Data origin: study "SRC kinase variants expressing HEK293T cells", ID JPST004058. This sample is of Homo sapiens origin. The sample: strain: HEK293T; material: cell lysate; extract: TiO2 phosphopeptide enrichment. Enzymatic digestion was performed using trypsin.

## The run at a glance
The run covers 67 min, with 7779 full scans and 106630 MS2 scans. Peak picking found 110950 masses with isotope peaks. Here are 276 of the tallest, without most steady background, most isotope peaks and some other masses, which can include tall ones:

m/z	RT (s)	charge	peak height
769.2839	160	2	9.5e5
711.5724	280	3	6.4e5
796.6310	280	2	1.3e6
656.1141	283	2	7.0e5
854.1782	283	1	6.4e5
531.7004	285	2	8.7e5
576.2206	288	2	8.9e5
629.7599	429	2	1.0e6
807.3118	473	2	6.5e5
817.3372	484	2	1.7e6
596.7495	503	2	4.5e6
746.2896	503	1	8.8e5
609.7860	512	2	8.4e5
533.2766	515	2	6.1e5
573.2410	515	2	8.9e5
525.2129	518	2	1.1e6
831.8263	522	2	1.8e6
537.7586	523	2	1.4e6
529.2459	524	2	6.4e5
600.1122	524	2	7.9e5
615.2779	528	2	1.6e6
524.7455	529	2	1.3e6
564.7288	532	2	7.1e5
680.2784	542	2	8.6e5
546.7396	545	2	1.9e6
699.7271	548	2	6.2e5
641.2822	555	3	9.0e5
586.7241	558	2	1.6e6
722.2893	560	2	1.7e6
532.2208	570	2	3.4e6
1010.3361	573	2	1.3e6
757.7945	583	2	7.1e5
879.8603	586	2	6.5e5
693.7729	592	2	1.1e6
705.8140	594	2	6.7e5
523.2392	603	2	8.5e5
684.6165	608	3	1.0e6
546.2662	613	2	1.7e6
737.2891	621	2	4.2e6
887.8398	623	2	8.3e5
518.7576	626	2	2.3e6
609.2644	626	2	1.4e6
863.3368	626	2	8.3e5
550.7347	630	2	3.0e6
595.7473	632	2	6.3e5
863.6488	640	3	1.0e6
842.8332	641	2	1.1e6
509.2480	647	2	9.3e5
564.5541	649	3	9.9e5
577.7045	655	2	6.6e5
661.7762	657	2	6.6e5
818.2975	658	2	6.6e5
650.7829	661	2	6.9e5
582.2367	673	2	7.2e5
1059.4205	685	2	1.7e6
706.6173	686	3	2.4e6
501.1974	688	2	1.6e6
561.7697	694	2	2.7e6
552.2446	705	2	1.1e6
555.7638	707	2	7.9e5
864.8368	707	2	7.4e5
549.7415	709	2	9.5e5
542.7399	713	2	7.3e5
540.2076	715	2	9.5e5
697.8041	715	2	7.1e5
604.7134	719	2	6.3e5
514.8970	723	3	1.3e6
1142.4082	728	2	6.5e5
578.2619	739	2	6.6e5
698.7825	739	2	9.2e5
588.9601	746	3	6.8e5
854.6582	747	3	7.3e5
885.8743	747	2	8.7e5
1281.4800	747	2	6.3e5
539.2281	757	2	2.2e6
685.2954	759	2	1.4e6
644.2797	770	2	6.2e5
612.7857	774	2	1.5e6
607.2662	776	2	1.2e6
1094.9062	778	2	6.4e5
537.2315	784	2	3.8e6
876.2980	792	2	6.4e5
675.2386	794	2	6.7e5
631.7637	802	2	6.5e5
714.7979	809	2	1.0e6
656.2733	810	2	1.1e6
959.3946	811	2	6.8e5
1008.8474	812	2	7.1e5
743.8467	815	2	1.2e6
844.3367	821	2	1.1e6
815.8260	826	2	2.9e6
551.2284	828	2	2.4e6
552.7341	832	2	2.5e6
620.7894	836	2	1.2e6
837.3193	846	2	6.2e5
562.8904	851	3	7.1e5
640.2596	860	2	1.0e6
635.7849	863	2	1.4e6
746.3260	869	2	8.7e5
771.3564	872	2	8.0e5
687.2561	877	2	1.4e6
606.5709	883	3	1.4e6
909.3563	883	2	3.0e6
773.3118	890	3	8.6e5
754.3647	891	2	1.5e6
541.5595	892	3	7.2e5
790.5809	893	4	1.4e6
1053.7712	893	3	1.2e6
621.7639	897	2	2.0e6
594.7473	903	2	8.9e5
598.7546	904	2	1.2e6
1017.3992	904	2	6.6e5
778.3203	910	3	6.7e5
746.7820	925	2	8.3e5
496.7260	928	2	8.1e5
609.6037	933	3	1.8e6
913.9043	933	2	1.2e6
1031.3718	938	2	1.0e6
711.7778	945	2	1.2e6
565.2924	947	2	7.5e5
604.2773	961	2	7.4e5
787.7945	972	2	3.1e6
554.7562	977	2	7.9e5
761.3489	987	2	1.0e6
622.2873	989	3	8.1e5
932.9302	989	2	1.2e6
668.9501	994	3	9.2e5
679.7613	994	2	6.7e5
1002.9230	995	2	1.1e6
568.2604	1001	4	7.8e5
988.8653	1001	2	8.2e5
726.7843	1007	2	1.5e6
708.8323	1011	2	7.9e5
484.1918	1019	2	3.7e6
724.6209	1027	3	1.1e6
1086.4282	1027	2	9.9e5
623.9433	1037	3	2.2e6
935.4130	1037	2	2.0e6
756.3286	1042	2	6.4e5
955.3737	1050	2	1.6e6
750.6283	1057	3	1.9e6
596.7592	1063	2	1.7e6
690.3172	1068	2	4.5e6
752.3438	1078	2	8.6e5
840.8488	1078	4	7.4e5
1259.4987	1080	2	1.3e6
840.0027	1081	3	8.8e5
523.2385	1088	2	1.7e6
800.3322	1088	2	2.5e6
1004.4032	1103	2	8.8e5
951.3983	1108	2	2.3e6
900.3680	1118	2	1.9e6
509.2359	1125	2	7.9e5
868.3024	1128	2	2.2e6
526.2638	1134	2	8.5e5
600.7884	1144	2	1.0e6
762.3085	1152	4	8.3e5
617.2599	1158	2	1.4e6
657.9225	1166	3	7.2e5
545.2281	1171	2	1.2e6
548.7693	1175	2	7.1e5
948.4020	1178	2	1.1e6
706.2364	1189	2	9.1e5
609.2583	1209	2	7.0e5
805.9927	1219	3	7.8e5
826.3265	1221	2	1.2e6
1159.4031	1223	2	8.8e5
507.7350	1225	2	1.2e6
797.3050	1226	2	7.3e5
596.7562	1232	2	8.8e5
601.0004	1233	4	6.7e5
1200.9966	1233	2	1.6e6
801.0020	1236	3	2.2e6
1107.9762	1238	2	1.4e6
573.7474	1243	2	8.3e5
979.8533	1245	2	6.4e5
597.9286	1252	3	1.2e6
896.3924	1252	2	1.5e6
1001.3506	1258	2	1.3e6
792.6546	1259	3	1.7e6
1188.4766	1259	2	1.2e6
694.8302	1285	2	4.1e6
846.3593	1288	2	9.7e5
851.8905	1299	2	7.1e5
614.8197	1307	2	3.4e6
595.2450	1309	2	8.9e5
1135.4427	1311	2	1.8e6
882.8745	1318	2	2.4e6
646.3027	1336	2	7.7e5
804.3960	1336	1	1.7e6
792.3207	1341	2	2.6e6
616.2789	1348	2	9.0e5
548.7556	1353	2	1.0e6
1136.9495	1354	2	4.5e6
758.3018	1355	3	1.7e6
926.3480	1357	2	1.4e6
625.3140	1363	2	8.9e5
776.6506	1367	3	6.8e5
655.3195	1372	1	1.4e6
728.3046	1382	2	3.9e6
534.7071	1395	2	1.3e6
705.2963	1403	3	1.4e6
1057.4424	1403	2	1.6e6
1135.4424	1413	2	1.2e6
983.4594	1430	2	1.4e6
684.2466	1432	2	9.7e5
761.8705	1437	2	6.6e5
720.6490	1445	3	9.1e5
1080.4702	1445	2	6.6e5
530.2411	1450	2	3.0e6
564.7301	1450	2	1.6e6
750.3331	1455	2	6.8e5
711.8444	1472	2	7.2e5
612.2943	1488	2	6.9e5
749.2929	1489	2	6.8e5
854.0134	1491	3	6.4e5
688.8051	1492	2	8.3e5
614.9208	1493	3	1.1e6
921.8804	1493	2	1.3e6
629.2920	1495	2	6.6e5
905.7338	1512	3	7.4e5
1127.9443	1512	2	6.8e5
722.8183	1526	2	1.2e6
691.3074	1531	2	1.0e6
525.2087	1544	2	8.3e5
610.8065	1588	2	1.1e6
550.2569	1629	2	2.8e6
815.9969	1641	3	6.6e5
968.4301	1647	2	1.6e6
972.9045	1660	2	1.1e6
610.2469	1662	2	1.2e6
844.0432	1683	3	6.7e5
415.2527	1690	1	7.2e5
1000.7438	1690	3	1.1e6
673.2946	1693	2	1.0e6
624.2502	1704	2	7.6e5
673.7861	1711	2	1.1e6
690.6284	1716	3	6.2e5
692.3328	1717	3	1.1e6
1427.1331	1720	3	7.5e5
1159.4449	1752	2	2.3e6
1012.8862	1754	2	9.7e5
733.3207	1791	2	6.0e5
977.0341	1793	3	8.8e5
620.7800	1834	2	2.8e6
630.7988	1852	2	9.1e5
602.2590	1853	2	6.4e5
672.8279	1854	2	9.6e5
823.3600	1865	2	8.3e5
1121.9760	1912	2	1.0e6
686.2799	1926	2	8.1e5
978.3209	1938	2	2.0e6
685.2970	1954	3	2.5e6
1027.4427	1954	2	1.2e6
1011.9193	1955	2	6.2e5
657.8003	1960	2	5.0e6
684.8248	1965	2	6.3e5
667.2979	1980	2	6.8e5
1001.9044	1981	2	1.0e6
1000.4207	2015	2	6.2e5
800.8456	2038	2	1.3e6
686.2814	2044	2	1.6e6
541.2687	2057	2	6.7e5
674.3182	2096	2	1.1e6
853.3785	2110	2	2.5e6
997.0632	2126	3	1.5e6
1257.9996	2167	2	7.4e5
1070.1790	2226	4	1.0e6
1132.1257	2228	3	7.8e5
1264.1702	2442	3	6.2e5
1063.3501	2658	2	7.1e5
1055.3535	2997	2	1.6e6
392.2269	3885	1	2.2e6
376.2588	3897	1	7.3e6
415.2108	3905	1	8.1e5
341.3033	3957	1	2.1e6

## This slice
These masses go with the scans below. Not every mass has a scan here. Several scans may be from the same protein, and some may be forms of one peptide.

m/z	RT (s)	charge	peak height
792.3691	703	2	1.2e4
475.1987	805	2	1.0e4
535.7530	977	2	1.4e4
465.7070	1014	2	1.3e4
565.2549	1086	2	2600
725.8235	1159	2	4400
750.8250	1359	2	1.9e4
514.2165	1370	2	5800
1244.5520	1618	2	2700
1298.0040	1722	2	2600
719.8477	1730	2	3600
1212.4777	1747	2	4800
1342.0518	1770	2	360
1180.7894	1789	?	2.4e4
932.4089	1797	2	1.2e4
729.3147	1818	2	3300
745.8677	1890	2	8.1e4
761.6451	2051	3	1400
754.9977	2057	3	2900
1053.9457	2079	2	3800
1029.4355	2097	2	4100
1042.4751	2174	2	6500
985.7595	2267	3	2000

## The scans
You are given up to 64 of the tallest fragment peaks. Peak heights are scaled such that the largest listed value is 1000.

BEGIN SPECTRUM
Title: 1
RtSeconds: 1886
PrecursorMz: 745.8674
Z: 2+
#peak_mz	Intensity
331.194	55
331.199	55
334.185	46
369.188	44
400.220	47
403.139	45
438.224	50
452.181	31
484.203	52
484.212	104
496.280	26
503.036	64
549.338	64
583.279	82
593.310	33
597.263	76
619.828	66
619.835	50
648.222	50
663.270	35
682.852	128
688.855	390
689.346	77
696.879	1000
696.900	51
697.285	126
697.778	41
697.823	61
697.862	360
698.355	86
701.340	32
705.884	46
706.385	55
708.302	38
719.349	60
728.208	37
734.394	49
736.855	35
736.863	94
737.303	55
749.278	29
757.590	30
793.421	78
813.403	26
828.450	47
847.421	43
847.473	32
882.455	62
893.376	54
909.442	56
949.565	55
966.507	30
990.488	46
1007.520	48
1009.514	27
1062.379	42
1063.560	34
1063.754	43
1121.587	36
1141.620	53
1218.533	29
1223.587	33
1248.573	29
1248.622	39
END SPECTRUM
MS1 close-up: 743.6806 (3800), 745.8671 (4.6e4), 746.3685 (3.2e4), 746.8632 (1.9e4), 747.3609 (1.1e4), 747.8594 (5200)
First choice: RPDDVPLSLS[Phospho]PSK (0.55) or RPDDVPLS[Phospho]LSPSK (0.40)
Positional isomers that this scan does not fully resolve.
Assignments under the best match: 331.199 (y3) | 1007.520 (y9) | 369.188 (b3) | 484.212 (b4) | 583.279 (b5) | 793.421 (b7) | 400.220 (y4-H3PO4) | 990.488 (y9-NH3) | 696.879 (precursor-H3PO4++) | 736.863 (precursor-H2O++)

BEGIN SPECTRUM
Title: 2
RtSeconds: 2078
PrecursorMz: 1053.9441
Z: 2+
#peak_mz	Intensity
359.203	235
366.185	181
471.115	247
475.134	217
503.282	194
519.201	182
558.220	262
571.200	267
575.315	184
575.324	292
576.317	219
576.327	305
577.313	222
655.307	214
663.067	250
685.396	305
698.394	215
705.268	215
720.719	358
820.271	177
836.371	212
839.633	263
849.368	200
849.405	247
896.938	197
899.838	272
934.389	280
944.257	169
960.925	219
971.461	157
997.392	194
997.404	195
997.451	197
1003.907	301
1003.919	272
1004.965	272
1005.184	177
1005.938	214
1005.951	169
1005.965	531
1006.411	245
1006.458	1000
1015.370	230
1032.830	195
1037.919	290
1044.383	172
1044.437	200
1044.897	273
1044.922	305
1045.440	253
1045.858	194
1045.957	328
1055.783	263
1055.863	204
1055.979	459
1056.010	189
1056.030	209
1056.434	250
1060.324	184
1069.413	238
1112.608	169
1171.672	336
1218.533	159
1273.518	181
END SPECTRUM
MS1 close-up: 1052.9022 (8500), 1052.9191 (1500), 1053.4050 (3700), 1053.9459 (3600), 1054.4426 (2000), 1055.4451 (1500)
First choice: ISHSLY[Phospho]SGIEGLDES[Phospho]PSR (0.35) or ISHS[Phospho]LYSGIEGLDES[Phospho]PSR (0.10) or ISHSLYS[Phospho]GIEGLDES[Phospho]PSR (0.05)
Positional isomers that this scan does not fully resolve.
Assignments under the best match: 359.203 (y3) | 1069.413 (y9) | 997.404 (y17++) | 971.461 (y9-H3PO4) | 836.371 (y15-H3PO4++) | 1004.965 (precursor-H3PO4++) | 1044.922 (precursor-H2O++) | 1045.440 (precursor-NH3++)

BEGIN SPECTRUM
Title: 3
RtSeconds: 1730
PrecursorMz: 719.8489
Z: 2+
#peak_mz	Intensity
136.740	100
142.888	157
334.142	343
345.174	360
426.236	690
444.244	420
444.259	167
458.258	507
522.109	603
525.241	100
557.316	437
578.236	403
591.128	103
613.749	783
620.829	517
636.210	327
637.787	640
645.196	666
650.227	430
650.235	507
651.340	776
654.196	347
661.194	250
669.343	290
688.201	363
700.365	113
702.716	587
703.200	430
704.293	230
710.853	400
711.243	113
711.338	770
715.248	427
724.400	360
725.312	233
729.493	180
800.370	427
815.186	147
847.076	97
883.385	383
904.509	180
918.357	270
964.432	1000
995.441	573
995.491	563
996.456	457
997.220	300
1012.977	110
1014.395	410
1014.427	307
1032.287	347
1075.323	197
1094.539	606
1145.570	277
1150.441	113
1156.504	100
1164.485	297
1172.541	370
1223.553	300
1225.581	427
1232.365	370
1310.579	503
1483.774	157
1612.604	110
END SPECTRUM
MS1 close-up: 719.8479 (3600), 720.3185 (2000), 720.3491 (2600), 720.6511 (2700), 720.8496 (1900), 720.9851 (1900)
First choice: KSEVLYY[Phospho]TVEK (0.65) or KSEVLY[Phospho]YTVEK (0.25)
Positional isomers that this scan does not fully resolve.
Assignments under the best match: 995.441 (y7) | 1223.553 (y9) | 1310.579 (y10) | 345.174 (b3) | 444.244 (b4) | 458.258 (y4-H2O) | 426.236 (b4-H2O) | 637.787 (b10-H2O++) | 711.338 (precursor-NH3++)

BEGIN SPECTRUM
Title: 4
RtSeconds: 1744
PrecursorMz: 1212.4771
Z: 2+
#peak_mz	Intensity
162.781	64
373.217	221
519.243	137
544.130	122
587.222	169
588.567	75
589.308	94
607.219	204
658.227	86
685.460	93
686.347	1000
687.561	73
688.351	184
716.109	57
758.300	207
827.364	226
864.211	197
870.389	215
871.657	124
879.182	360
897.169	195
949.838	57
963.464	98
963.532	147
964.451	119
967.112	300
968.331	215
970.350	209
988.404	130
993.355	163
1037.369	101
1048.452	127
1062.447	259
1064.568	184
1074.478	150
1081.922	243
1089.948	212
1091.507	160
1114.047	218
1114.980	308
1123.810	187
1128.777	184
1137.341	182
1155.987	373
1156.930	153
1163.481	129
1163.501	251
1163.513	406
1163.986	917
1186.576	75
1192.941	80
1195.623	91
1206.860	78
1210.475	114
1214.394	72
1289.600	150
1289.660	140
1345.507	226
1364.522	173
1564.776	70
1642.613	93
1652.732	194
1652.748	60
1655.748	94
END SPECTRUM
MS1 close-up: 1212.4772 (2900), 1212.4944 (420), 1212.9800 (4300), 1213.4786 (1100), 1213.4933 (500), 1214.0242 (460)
First choice: S[Phospho]C[Carbamidomethyl]DELSPVS[Phospho]PTQGGYPSEPTR (0.85)
Assignments: 373.217 (y3) | 686.347 (y6) | 963.464 (y9) | 1091.507 (y10) | 1289.600 (y12) | 1652.732 (y15) | 870.389 (y16++) | 968.331 (b8) | 1074.478 (y10-NH3) | 587.222 (b5-H3PO4) | 1037.369 (b9-H3PO4) | 1214.394 (b10-H2O) | 1163.481 (precursor-H3PO4++)

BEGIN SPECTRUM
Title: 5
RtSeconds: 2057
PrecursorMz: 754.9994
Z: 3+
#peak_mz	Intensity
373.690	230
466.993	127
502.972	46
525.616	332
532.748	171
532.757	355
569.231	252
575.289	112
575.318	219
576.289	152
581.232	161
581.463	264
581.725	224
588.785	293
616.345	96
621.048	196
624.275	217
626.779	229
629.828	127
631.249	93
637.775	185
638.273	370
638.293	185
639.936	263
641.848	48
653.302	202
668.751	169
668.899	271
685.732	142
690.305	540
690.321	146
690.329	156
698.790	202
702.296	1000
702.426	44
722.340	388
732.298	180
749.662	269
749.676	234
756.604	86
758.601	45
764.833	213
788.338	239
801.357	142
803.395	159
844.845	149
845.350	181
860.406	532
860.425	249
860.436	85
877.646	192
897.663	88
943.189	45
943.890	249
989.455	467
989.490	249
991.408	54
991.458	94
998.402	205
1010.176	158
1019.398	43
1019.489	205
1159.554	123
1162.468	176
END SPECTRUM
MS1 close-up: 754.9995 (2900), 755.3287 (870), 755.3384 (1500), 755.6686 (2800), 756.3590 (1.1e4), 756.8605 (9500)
First choice: RISHSLY[Phospho]S[Phospho]GIEGLDESPSR (0.25) or RISHS[Phospho]LY[Phospho]SGIEGLDESPSR (0.25) or RIS[Phospho]HSLY[Phospho]SGIEGLDESPSR (0.25)
Positional isomers that this scan does not fully resolve.
Assignments under the best match: 575.289 (y5) | 690.305 (y6) | 803.395 (y7) | 860.406 (y8) | 989.455 (y9) | 1159.554 (y11) | 581.232 (b9++) | 637.775 (b10++) | 702.296 (b11++) | 844.845 (b14++) | 588.785 (b10-H3PO4++) | 653.302 (b11-H3PO4++) | 943.890 (b16-H2O++) | 722.340 (precursor-H3PO4+++) | 845.350 (b14++ iso1)

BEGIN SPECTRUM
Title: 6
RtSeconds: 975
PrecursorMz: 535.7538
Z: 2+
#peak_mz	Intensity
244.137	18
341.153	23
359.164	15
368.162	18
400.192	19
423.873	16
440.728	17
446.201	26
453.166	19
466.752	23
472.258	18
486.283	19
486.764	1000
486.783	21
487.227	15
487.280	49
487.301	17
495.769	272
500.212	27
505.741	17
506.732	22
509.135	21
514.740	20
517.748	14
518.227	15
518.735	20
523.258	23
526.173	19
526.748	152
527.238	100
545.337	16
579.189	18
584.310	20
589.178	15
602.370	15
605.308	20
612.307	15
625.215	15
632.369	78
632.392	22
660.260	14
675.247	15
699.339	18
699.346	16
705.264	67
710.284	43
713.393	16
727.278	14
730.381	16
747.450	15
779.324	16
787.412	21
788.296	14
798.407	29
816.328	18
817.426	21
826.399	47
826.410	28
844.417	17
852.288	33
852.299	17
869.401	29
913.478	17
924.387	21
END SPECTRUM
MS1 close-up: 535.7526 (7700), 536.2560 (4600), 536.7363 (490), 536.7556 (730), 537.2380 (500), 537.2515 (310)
First choice: RS[Phospho]DSAISVR (0.75) or RSDS[Phospho]AISVR (0.20)
Positional isomers that this scan does not fully resolve.
Assignments under the best match: 545.337 (y5) | 632.369 (y6) | 526.173 (b4) | 710.284 (b6) | 730.381 (y7-NH3) | 341.153 (b3-H3PO4) | 509.135 (b4-NH3) | 579.189 (b5-H2O) | 612.307 (b6-H3PO4) | 699.339 (b7-H3PO4) | 779.324 (b7-H2O) | 798.407 (b8-H3PO4) | 486.764 (precursor-H3PO4++) | 526.748 (precursor-H2O++) | 527.238 (precursor-NH3++)

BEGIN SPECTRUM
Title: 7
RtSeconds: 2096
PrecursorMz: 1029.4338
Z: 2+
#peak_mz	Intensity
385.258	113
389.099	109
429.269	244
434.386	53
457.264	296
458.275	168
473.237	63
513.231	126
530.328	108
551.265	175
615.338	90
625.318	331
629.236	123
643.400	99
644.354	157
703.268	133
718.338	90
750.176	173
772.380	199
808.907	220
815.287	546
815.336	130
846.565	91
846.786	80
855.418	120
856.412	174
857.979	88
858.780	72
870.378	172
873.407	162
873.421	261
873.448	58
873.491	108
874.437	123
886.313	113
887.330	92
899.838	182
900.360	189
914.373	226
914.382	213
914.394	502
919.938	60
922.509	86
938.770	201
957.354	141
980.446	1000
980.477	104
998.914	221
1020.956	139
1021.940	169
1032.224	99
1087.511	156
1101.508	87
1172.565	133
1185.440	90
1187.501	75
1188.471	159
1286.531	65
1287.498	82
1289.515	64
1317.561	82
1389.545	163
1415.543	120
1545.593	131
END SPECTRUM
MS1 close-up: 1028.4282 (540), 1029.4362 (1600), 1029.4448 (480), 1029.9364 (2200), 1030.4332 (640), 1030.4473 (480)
First choice: TELLGEETPMAADEGS[Phospho]AEK (0.99)
Assignments: 815.287 (y7) | 886.313 (y8) | 957.354 (y9) | 1185.440 (y11) | 1415.543 (y13) | 914.394 (y17++) | 457.264 (b4) | 772.380 (b7) | 873.421 (b8) | 1101.508 (b10) | 1172.565 (b11) | 473.237 (y5-H3PO4) | 1317.561 (y13-H3PO4) | 625.318 (b6-H2O) | 855.418 (b8-H2O) | 429.269 (a4) | 980.446 (precursor-H3PO4++)

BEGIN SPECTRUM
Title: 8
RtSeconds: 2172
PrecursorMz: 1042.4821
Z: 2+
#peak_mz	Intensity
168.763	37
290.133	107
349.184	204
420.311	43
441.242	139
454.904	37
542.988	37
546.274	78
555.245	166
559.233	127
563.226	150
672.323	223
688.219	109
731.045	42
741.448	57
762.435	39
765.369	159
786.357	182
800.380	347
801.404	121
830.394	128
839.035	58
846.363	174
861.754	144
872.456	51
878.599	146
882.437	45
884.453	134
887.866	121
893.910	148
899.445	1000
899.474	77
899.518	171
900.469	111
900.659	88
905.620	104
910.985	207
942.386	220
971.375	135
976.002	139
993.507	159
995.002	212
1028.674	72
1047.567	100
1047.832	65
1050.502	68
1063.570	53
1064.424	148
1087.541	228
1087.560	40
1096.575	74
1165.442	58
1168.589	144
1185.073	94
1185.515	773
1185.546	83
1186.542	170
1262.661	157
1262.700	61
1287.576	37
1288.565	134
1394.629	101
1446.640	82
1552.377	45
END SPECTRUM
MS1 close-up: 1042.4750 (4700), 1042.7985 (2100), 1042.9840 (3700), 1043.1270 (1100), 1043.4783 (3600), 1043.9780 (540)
First choice: DALGDSLQVPVS[Phospho]PSSTTSSR (0.50) or DALGDSLQVPVSPS[Phospho]STTSSR (0.15) or DALGDSLQVPVSPSS[Phospho]TTSSR (0.10) or DALGDSLQVPVSPSSTT[Phospho]SSR (0.05)
Positional isomers that this scan does not fully resolve.
Assignments under the best match: 349.184 (y3) | 1185.515 (y11) | 559.233 (b6) | 672.323 (b7) | 800.380 (b8) | 899.445 (b9) | 1446.640 (b14) | 971.375 (y9-H2O) | 1087.541 (y11-H3PO4) | 1394.629 (y13-H2O) | 900.469 (y18-H3PO4++) | 882.437 (b9-NH3) | 993.507 (precursor-H3PO4++) | 290.133 (int STT)

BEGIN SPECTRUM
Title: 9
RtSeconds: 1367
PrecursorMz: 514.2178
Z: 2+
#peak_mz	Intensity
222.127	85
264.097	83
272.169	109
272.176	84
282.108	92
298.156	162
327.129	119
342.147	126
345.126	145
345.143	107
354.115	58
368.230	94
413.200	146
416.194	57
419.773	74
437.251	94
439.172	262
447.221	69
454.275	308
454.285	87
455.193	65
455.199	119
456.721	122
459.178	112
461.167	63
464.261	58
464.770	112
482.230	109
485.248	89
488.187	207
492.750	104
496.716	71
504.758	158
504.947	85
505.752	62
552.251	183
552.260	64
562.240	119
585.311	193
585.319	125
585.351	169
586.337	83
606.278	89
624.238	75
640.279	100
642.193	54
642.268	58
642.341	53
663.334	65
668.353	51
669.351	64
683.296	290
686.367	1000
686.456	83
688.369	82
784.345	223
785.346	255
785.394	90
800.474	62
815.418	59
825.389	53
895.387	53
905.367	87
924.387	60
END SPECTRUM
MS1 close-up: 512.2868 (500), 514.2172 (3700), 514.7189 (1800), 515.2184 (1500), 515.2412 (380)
First choice: NETMLS[Phospho]PR (0.99)
Assignments: 272.169 (y2) | 439.172 (y3) | 552.251 (y4) | 683.296 (y5) | 342.147 (y5++) | 784.345 (y6) | 345.143 (b3) | 454.275 (y4-H3PO4) | 585.319 (y5-H3PO4) | 686.367 (y6-H3PO4) | 815.418 (y7-H3PO4) | 895.387 (y7-H2O) | 327.129 (b3-H2O)

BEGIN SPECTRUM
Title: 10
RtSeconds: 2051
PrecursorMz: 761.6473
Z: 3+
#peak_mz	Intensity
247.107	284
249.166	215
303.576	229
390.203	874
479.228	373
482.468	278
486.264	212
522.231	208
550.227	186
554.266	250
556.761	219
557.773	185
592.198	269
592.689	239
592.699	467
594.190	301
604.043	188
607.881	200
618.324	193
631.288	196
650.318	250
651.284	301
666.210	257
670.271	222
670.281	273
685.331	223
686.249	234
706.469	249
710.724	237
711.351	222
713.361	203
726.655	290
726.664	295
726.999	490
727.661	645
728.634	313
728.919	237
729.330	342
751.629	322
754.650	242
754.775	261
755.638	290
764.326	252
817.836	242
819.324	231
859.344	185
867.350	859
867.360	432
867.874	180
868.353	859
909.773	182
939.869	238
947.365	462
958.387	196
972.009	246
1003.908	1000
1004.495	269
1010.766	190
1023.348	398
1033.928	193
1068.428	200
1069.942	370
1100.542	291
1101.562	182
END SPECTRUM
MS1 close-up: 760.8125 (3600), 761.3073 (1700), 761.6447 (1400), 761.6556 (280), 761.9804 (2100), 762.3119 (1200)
First choice: FELC[Carbamidomethyl]PKPDLC[Carbamidomethyl]EY[Phospho]GDAC[Carbamidomethyl]TK (0.99)
Assignments: 479.228 (y4) | 1023.348 (y8) | 592.198 (y9++) | 754.775 (y12++) | 867.350 (y14++) | 947.365 (y15++) | 1003.908 (y16++) | 1068.428 (y17++) | 390.203 (b3) | 1100.542 (b9) | 755.638 (precursor-H2O+++) | 711.351 (int PKPDLC[Carbamidomethyl])

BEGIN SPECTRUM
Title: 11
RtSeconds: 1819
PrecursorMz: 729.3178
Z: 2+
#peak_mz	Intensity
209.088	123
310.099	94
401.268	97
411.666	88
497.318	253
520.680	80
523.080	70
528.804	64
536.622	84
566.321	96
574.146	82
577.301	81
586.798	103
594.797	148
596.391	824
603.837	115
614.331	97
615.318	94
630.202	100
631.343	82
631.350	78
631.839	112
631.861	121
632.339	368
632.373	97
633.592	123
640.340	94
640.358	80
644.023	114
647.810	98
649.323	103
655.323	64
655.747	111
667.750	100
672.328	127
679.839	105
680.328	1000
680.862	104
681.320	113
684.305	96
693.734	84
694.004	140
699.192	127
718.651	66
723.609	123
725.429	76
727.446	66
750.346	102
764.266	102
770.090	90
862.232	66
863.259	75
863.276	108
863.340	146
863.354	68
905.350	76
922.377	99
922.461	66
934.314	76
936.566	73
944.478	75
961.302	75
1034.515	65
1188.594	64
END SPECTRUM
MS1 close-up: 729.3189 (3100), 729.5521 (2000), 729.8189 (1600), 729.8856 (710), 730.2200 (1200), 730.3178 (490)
First choice: MGS[Phospho]S[Phospho]PLEVPKPR (0.90)
Assignments: 497.318 (y4) | 596.391 (y5) | 725.429 (y6) | 862.232 (b7) | 961.302 (b8) | 764.266 (b7-H3PO4) | 863.340 (b8-H3PO4) | 680.328 (precursor-H3PO4++)

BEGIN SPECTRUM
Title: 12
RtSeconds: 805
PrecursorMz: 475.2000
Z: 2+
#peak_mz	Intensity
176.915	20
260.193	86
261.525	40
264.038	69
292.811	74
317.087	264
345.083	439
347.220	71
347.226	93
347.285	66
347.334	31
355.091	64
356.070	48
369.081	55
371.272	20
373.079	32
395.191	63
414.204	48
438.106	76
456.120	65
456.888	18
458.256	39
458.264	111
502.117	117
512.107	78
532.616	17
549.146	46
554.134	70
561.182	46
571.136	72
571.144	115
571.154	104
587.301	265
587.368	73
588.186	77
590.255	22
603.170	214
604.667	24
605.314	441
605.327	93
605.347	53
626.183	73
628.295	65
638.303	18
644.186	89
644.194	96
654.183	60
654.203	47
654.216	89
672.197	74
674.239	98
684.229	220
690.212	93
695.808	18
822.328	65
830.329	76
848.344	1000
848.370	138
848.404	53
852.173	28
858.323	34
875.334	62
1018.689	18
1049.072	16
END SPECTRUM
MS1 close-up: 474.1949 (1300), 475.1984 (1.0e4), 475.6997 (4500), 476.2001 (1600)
First choice: TY[Phospho]EESIK (0.98)
Assignments: 260.193 (y2) | 347.226 (y3) | 605.314 (y5) | 848.344 (y6) | 345.083 (b2) | 603.170 (b4) | 690.212 (b5) | 458.264 (y4-H2O) | 587.301 (y5-H2O) | 830.329 (y6-H2O) | 456.120 (b3-H2O) | 672.197 (b5-H2O) | 317.087 (a2) | 373.079 (int Y[Phospho]E)

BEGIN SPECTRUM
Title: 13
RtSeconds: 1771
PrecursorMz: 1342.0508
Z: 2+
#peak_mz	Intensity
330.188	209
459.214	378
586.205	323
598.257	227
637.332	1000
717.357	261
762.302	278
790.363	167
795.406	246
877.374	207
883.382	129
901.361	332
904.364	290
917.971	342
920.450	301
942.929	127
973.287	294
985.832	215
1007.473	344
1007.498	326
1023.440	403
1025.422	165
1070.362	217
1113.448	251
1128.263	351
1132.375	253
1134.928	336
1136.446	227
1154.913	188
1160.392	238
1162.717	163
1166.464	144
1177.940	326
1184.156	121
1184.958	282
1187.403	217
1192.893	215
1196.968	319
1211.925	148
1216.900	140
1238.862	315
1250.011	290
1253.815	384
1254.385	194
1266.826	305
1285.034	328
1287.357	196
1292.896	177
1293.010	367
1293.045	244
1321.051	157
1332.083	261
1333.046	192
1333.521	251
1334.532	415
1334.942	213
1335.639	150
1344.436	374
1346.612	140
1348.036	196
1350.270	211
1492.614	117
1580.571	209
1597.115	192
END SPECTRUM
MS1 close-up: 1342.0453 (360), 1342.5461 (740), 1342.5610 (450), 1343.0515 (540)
First choice: NASSVSQDSWEQNY[Phospho]SPGEGFQSAK (0.55) or NASSVSQDSWEQNYS[Phospho]PGEGFQSAK (0.35)
Positional isomers that this scan does not fully resolve.
Assignments under the best match: 637.332 (y6) | 920.450 (y9) | 1007.473 (y10) | 1492.614 (y13) | 904.364 (y15++) | 1285.034 (y23++) | 1333.046 (precursor-H2O++)

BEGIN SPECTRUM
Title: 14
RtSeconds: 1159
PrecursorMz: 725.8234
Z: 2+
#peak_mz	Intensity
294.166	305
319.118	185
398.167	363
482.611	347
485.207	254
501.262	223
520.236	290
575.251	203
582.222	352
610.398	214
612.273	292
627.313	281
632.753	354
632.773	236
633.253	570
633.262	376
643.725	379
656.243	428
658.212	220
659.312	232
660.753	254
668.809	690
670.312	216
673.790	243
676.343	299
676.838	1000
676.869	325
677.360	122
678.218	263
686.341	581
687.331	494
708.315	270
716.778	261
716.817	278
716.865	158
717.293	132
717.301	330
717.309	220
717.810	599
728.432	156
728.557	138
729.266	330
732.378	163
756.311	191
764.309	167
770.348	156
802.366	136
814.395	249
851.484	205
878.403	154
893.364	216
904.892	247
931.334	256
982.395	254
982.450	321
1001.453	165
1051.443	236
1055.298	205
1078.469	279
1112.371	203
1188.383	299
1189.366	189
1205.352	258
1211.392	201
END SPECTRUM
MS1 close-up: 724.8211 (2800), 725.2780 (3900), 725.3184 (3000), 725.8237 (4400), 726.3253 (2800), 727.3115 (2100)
First choice: DKFEEDRIY[Phospho]R (0.90)
Assignments: 687.331 (y4) | 802.366 (y5) | 520.236 (b4) | 764.309 (b6) | 670.312 (y4-NH3) | 659.312 (y9-H2O++) | 676.838 (precursor-H3PO4++) | 716.817 (precursor-H2O++) | 717.309 (precursor-NH3++)

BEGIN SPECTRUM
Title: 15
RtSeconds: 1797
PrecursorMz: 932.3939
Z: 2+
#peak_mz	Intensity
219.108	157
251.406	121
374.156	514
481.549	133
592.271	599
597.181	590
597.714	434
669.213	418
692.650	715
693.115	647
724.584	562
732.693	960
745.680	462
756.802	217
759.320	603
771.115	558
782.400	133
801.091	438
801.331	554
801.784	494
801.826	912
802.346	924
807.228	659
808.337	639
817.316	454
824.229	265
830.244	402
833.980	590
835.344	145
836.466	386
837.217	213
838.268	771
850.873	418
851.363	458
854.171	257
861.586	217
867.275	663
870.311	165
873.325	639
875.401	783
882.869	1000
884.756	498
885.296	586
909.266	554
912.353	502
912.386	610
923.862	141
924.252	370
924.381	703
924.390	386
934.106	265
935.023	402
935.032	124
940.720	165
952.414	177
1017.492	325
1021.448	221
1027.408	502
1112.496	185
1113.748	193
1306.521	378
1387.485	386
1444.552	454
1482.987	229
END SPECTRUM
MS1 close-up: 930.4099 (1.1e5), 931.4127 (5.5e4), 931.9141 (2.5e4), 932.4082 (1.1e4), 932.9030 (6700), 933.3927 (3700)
First choice: YVSQNC[Carbamidomethyl]VTS[Phospho]PMNIDR (0.85)
Assignments: 912.353 (y7) | 1112.496 (y9) | 801.331 (y13++) | 850.873 (y14++) | 592.271 (b5) | 851.363 (b7) | 952.414 (b8) | 1021.448 (b9-H3PO4) | 1444.552 (b12-NH3) | 923.862 (precursor-NH3++) | 801.826 (y13++ iso1)

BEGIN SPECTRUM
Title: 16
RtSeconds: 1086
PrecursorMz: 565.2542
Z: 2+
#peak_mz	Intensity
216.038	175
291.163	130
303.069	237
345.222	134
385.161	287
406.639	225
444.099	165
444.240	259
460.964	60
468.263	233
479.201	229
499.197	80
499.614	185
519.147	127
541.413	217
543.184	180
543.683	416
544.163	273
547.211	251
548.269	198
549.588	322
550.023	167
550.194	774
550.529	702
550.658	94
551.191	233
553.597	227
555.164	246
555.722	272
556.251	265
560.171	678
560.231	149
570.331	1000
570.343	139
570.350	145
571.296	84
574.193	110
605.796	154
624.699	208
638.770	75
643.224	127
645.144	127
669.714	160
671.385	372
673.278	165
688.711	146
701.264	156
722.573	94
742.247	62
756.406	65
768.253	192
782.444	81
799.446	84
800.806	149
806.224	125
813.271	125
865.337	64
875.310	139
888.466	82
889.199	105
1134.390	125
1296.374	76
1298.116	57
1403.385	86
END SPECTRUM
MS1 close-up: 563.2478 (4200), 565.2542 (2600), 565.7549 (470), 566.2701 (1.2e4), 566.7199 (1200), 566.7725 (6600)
First choice: YS[Phospho]QTPQIGR (0.80) or Y[Phospho]SQTPQIGR (0.15)
Positional isomers that this scan does not fully resolve.
Assignments under the best match: 345.222 (y3) | 570.331 (y5) | 671.385 (y6) | 560.171 (b4) | 768.253 (b6-NH3) | 303.069 (a2) | 556.251 (precursor-H2O++)

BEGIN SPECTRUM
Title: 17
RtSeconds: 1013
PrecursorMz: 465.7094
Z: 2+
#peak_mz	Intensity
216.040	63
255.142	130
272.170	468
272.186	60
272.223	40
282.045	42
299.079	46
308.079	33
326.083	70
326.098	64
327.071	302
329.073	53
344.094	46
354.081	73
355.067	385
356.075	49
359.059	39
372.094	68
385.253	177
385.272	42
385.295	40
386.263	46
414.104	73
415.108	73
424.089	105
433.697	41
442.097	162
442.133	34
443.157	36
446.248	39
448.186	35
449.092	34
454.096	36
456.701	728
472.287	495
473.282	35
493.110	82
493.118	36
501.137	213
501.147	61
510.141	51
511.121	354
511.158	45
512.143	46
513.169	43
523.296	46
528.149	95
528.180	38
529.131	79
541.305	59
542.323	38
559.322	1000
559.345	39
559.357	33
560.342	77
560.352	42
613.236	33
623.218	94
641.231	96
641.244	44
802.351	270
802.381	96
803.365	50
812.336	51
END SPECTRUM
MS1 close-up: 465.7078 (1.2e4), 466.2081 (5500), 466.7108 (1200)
First choice: QY[Phospho]SSLPR (0.99)
Assignments: 272.170 (y2) | 385.253 (y3) | 472.287 (y4) | 559.322 (y5) | 802.351 (y6) | 372.094 (b2) | 255.142 (y2-NH3) | 541.305 (y5-H2O) | 354.081 (b2-H2O) | 355.067 (b2-NH3) | 442.097 (b3-NH3) | 528.149 (b4-H2O) | 529.131 (b4-NH3) | 641.231 (b5-H2O) | 344.094 (a2) | 456.701 (precursor-H2O++) | 216.040 (immonium Y(ph))

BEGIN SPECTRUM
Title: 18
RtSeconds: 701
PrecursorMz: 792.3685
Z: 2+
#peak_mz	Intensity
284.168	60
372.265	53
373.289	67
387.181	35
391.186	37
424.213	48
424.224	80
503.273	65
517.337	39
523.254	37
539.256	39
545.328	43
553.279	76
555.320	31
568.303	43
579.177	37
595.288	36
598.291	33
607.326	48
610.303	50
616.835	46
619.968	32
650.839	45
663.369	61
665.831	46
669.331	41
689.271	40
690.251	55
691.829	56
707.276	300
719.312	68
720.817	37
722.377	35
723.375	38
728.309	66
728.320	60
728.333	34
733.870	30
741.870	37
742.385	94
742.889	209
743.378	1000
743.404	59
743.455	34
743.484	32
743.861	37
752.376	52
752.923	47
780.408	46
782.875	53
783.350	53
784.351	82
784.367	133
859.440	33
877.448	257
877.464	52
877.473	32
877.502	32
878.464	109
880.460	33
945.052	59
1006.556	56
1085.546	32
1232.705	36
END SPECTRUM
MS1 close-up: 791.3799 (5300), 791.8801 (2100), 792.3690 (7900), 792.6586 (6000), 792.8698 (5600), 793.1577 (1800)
First choice: ANS[Phospho]PEKPPEAGAAHK (0.65)
Assignments: 284.168 (y2) | 780.408 (y8) | 877.448 (y9) | 503.273 (y10++) | 579.177 (b5) | 707.276 (b6) | 719.312 (b14++) | 859.440 (y9-H2O) | 607.326 (y12-H2O++) | 650.839 (y13-H3PO4++) | 689.271 (b6-H2O) | 690.251 (b6-NH3) | 743.378 (precursor-H3PO4++) | 783.350 (precursor-H2O++)

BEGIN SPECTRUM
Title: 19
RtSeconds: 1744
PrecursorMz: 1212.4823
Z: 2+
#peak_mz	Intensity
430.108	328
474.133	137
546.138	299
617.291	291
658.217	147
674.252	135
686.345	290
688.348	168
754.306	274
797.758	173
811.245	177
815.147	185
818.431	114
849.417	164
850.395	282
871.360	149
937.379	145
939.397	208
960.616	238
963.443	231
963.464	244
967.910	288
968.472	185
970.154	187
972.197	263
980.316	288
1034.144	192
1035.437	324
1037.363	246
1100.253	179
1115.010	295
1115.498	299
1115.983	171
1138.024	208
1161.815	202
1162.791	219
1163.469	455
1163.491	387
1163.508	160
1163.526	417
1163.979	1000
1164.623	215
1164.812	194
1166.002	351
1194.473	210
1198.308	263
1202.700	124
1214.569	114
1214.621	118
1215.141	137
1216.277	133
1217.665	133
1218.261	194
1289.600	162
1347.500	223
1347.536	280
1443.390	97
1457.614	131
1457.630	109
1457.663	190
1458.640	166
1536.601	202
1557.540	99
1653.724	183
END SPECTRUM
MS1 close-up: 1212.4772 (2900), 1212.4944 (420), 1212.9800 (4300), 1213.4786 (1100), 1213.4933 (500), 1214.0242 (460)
First choice: SC[Carbamidomethyl]DELS[Phospho]PVS[Phospho]PTQGGYPSEPTR (0.45) or S[Phospho]C[Carbamidomethyl]DELSPVS[Phospho]PTQGGYPSEPTR (0.35) or S[Phospho]C[Carbamidomethyl]DELS[Phospho]PVSPTQGGYPSEPTR (0.05)
Positional isomers that this scan does not fully resolve.
Assignments under the best match: 686.345 (y6) | 849.417 (y7) | 963.443 (y9) | 1289.600 (y12) | 474.133 (b4-H2O) | 674.252 (b6-H3PO4) | 1037.363 (b9-H3PO4) | 1557.540 (b14-H2O) | 1163.491 (precursor-H3PO4++)

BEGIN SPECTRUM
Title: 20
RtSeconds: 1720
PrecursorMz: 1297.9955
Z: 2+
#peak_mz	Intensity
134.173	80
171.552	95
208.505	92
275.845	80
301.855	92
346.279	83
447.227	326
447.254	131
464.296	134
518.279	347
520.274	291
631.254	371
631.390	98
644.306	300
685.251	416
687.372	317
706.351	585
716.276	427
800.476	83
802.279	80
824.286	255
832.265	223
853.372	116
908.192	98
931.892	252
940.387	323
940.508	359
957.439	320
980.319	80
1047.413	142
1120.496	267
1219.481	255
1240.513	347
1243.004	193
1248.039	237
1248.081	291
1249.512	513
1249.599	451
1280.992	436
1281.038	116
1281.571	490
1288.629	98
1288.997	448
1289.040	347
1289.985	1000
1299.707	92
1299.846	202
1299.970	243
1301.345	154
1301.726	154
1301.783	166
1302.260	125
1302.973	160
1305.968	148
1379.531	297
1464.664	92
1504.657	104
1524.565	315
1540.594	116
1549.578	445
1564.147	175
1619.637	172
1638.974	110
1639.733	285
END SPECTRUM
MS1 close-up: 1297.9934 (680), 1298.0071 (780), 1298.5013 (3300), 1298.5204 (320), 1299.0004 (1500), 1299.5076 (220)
First choice: QC[Carbamidomethyl]LEDSDAGASNEYDSS[Phospho]PAAWNK (0.80) or QC[Carbamidomethyl]LEDSDAGASNEYDS[Phospho]SPAAWNK (0.05)
Positional isomers that this scan does not fully resolve.
Assignments under the best match: 447.227 (y3) | 518.279 (y4) | 853.372 (y7) | 940.387 (y8) | 1619.637 (y14) | 1047.413 (b10) | 1540.594 (b14) | 957.439 (y9-H3PO4) | 1120.496 (y10-H3PO4) | 1288.997 (precursor-H2O++)

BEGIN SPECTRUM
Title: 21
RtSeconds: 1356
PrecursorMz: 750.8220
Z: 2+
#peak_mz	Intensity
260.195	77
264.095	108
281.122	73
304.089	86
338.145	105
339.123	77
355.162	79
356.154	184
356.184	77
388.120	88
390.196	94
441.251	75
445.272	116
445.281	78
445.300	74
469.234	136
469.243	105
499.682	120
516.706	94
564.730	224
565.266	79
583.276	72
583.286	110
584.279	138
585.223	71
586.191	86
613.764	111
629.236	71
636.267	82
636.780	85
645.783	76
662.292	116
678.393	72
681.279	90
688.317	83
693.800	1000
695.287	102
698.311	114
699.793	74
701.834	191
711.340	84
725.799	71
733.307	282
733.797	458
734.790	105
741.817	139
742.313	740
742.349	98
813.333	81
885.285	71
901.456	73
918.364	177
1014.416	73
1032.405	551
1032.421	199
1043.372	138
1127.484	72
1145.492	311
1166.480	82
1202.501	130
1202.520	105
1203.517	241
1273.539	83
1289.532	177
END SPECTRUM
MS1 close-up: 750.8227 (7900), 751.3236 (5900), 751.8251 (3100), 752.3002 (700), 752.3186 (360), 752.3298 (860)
First choice: NPSGINDDY[Phospho]GQLK (0.99)
Assignments: 260.195 (y2) | 445.281 (y4) | 688.317 (y5) | 918.364 (y7) | 1032.405 (y8) | 516.706 (y8++) | 1145.492 (y9) | 1202.501 (y10) | 1289.532 (y11) | 693.800 (y12++) | 356.154 (b4) | 469.243 (b5) | 583.286 (b6) | 698.311 (b7) | 813.333 (b8) | 1127.484 (y9-H2O) | 564.730 (y9-NH3++) | 636.267 (y11-H2O++) | 281.122 (b3-H2O) | 338.145 (b4-H2O) | 339.123 (b4-NH3) | 565.266 (b6-H2O) | 681.279 (b7-NH3) | 701.834 (precursor-H3PO4++) | 741.817 (precursor-H2O++) | 742.313 (precursor-NH3++)

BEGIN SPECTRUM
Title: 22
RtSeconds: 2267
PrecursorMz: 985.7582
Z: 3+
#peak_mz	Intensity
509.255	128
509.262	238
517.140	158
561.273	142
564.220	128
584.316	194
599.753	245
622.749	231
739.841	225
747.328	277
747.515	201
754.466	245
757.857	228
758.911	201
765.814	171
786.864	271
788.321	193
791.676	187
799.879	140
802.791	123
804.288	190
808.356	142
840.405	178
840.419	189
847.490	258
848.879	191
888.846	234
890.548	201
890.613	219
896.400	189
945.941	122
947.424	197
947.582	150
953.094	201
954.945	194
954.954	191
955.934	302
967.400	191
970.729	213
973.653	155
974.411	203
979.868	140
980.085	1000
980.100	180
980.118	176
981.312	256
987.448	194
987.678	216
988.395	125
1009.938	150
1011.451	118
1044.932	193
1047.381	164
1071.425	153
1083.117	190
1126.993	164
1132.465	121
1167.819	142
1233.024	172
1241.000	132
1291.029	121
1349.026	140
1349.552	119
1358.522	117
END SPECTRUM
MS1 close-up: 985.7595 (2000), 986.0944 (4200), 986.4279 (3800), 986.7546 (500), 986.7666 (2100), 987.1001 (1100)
First choice: EQHLS[Phospho]ENEPVDTNSDNNLFTDTDLK (0.85)
Assignments: 954.945 (y17++) | 804.288 (b6) | 1047.381 (b8) | 1358.522 (b11) | 1132.465 (b19++) | 1291.029 (b22++) | 739.841 (y13-H2O++) | 945.941 (y17-H2O++) | 1009.938 (b18-H3PO4++) | 953.094 (precursor-H3PO4+++) | 980.085 (precursor-NH3+++)

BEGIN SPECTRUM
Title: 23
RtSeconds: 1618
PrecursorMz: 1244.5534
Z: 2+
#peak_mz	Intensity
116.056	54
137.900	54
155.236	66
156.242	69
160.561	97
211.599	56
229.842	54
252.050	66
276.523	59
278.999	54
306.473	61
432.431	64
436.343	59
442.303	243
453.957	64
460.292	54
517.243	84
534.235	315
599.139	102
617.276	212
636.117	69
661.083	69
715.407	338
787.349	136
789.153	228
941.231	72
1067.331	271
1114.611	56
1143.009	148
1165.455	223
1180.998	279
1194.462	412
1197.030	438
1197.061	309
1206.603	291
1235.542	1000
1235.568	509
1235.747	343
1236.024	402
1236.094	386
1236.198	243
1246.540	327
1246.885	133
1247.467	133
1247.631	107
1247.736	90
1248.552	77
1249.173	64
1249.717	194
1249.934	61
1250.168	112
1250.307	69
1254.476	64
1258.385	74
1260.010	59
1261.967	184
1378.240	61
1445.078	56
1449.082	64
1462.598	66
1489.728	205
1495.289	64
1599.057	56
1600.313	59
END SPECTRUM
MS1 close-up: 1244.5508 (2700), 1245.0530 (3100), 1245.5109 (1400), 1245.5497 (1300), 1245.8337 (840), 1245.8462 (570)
First choice: EEETKTS[Phospho]NGDLSDSTVSADPVVK (0.25) or EEETKT[Phospho]SNGDLSDSTVSADPVVK (0.25)
Positional isomers that this scan does not fully resolve.
Assignments under the best match: 442.303 (y4) | 715.407 (y7) | 1489.728 (y15) | 617.276 (b5) | 787.349 (b7-H3PO4) | 1235.542 (precursor-H2O++) | 1236.024 (precursor-NH3++)

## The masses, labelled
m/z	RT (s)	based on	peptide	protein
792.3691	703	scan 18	ANS[Phospho]PEKPPEAGAAHK (uncertain)	LRWD1, if the peptide is right
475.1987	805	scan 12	TY[Phospho]EESIK	SENP6
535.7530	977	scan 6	RS[Phospho]DSAISVR (site uncertain)	TRAF7
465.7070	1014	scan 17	QY[Phospho]SSLPR	PARD3
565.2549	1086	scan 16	YS[Phospho]QTPQIGR (site uncertain)	TANC2
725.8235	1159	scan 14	DKFEEDRIY[Phospho]R	ACACA
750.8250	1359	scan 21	NPSGINDDY[Phospho]GQLK	NBN
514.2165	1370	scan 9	NETMLS[Phospho]PR	RBL2
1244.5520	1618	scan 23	EEETKTS[Phospho]NGDLSDSTVSADPVVK (only a guess)	WASHC4, if the peptide is right
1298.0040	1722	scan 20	QC[Carbamidomethyl]LEDSDAGASNEYDSS[Phospho]PAAWNK (site uncertain)	RECQL
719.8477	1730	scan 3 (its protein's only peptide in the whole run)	KSEVLYY[Phospho]TVEK (site uncertain)	IP6K2 (rests on one peptide)
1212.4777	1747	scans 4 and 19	S[Phospho]C[Carbamidomethyl]DELSPVS[Phospho]PTQGGYPSEPTR	TANC2
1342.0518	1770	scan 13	NASSVSQDSWEQNY[Phospho]SPGEGFQSAK (site uncertain)	PARD3
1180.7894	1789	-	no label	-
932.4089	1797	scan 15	YVSQNC[Carbamidomethyl]VTS[Phospho]PMNIDR	EHMT1
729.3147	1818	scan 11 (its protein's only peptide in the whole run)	MGS[Phospho]S[Phospho]PLEVPKPR	MTMR14 (rests on one peptide)
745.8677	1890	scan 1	RPDDVPLSLS[Phospho]PSK (site uncertain)	LRWD1
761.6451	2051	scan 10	FELC[Carbamidomethyl]PKPDLC[Carbamidomethyl]EY[Phospho]GDAC[Carbamidomethyl]TK	HELZ2
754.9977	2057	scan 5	RISHSLY[Phospho]S[Phospho]GIEGLDESPSR (only a guess)	PARD3, if the peptide is right
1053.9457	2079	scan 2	ISHSLY[Phospho]SGIEGLDES[Phospho]PSR (only a guess)	PARD3, if the peptide is right
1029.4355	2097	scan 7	TELLGEETPMAADEGS[Phospho]AEK	EHMT1
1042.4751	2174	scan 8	DALGDSLQVPVS[Phospho]PSSTTSSR (site uncertain)	PALM2AKAP2
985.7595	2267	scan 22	EQHLS[Phospho]ENEPVDTNSDNNLFTDTDLK	NBN

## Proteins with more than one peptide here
- Scans 4, 16 and 19: 2 peptides of Protein TANC2 (TANC2, Q9HCD6). These scans cover residues 1711-1719 and 1819-1839 of its 1990 residues.
- Scans 7 and 15: 2 peptides of Histone-lysine N-methyltransferase EHMT1 (EHMT1, Q9H9B1). These scans cover residues 23-41 and 1040-1054 of its 1298 residues.
- Scans 13 and 17: 2 peptides of Partitioning defective 3 homolog (PARD3, Q8TEW0). These scans cover residues 1220-1226 and 1231-1254 of its 1356 residues. Scans 2 and 5 may belong here too.
- Scans 21 and 22: 2 peptides of Nibrin (NBN, O60934). These scans cover residues 505-529 and 671-683 of its 754 residues.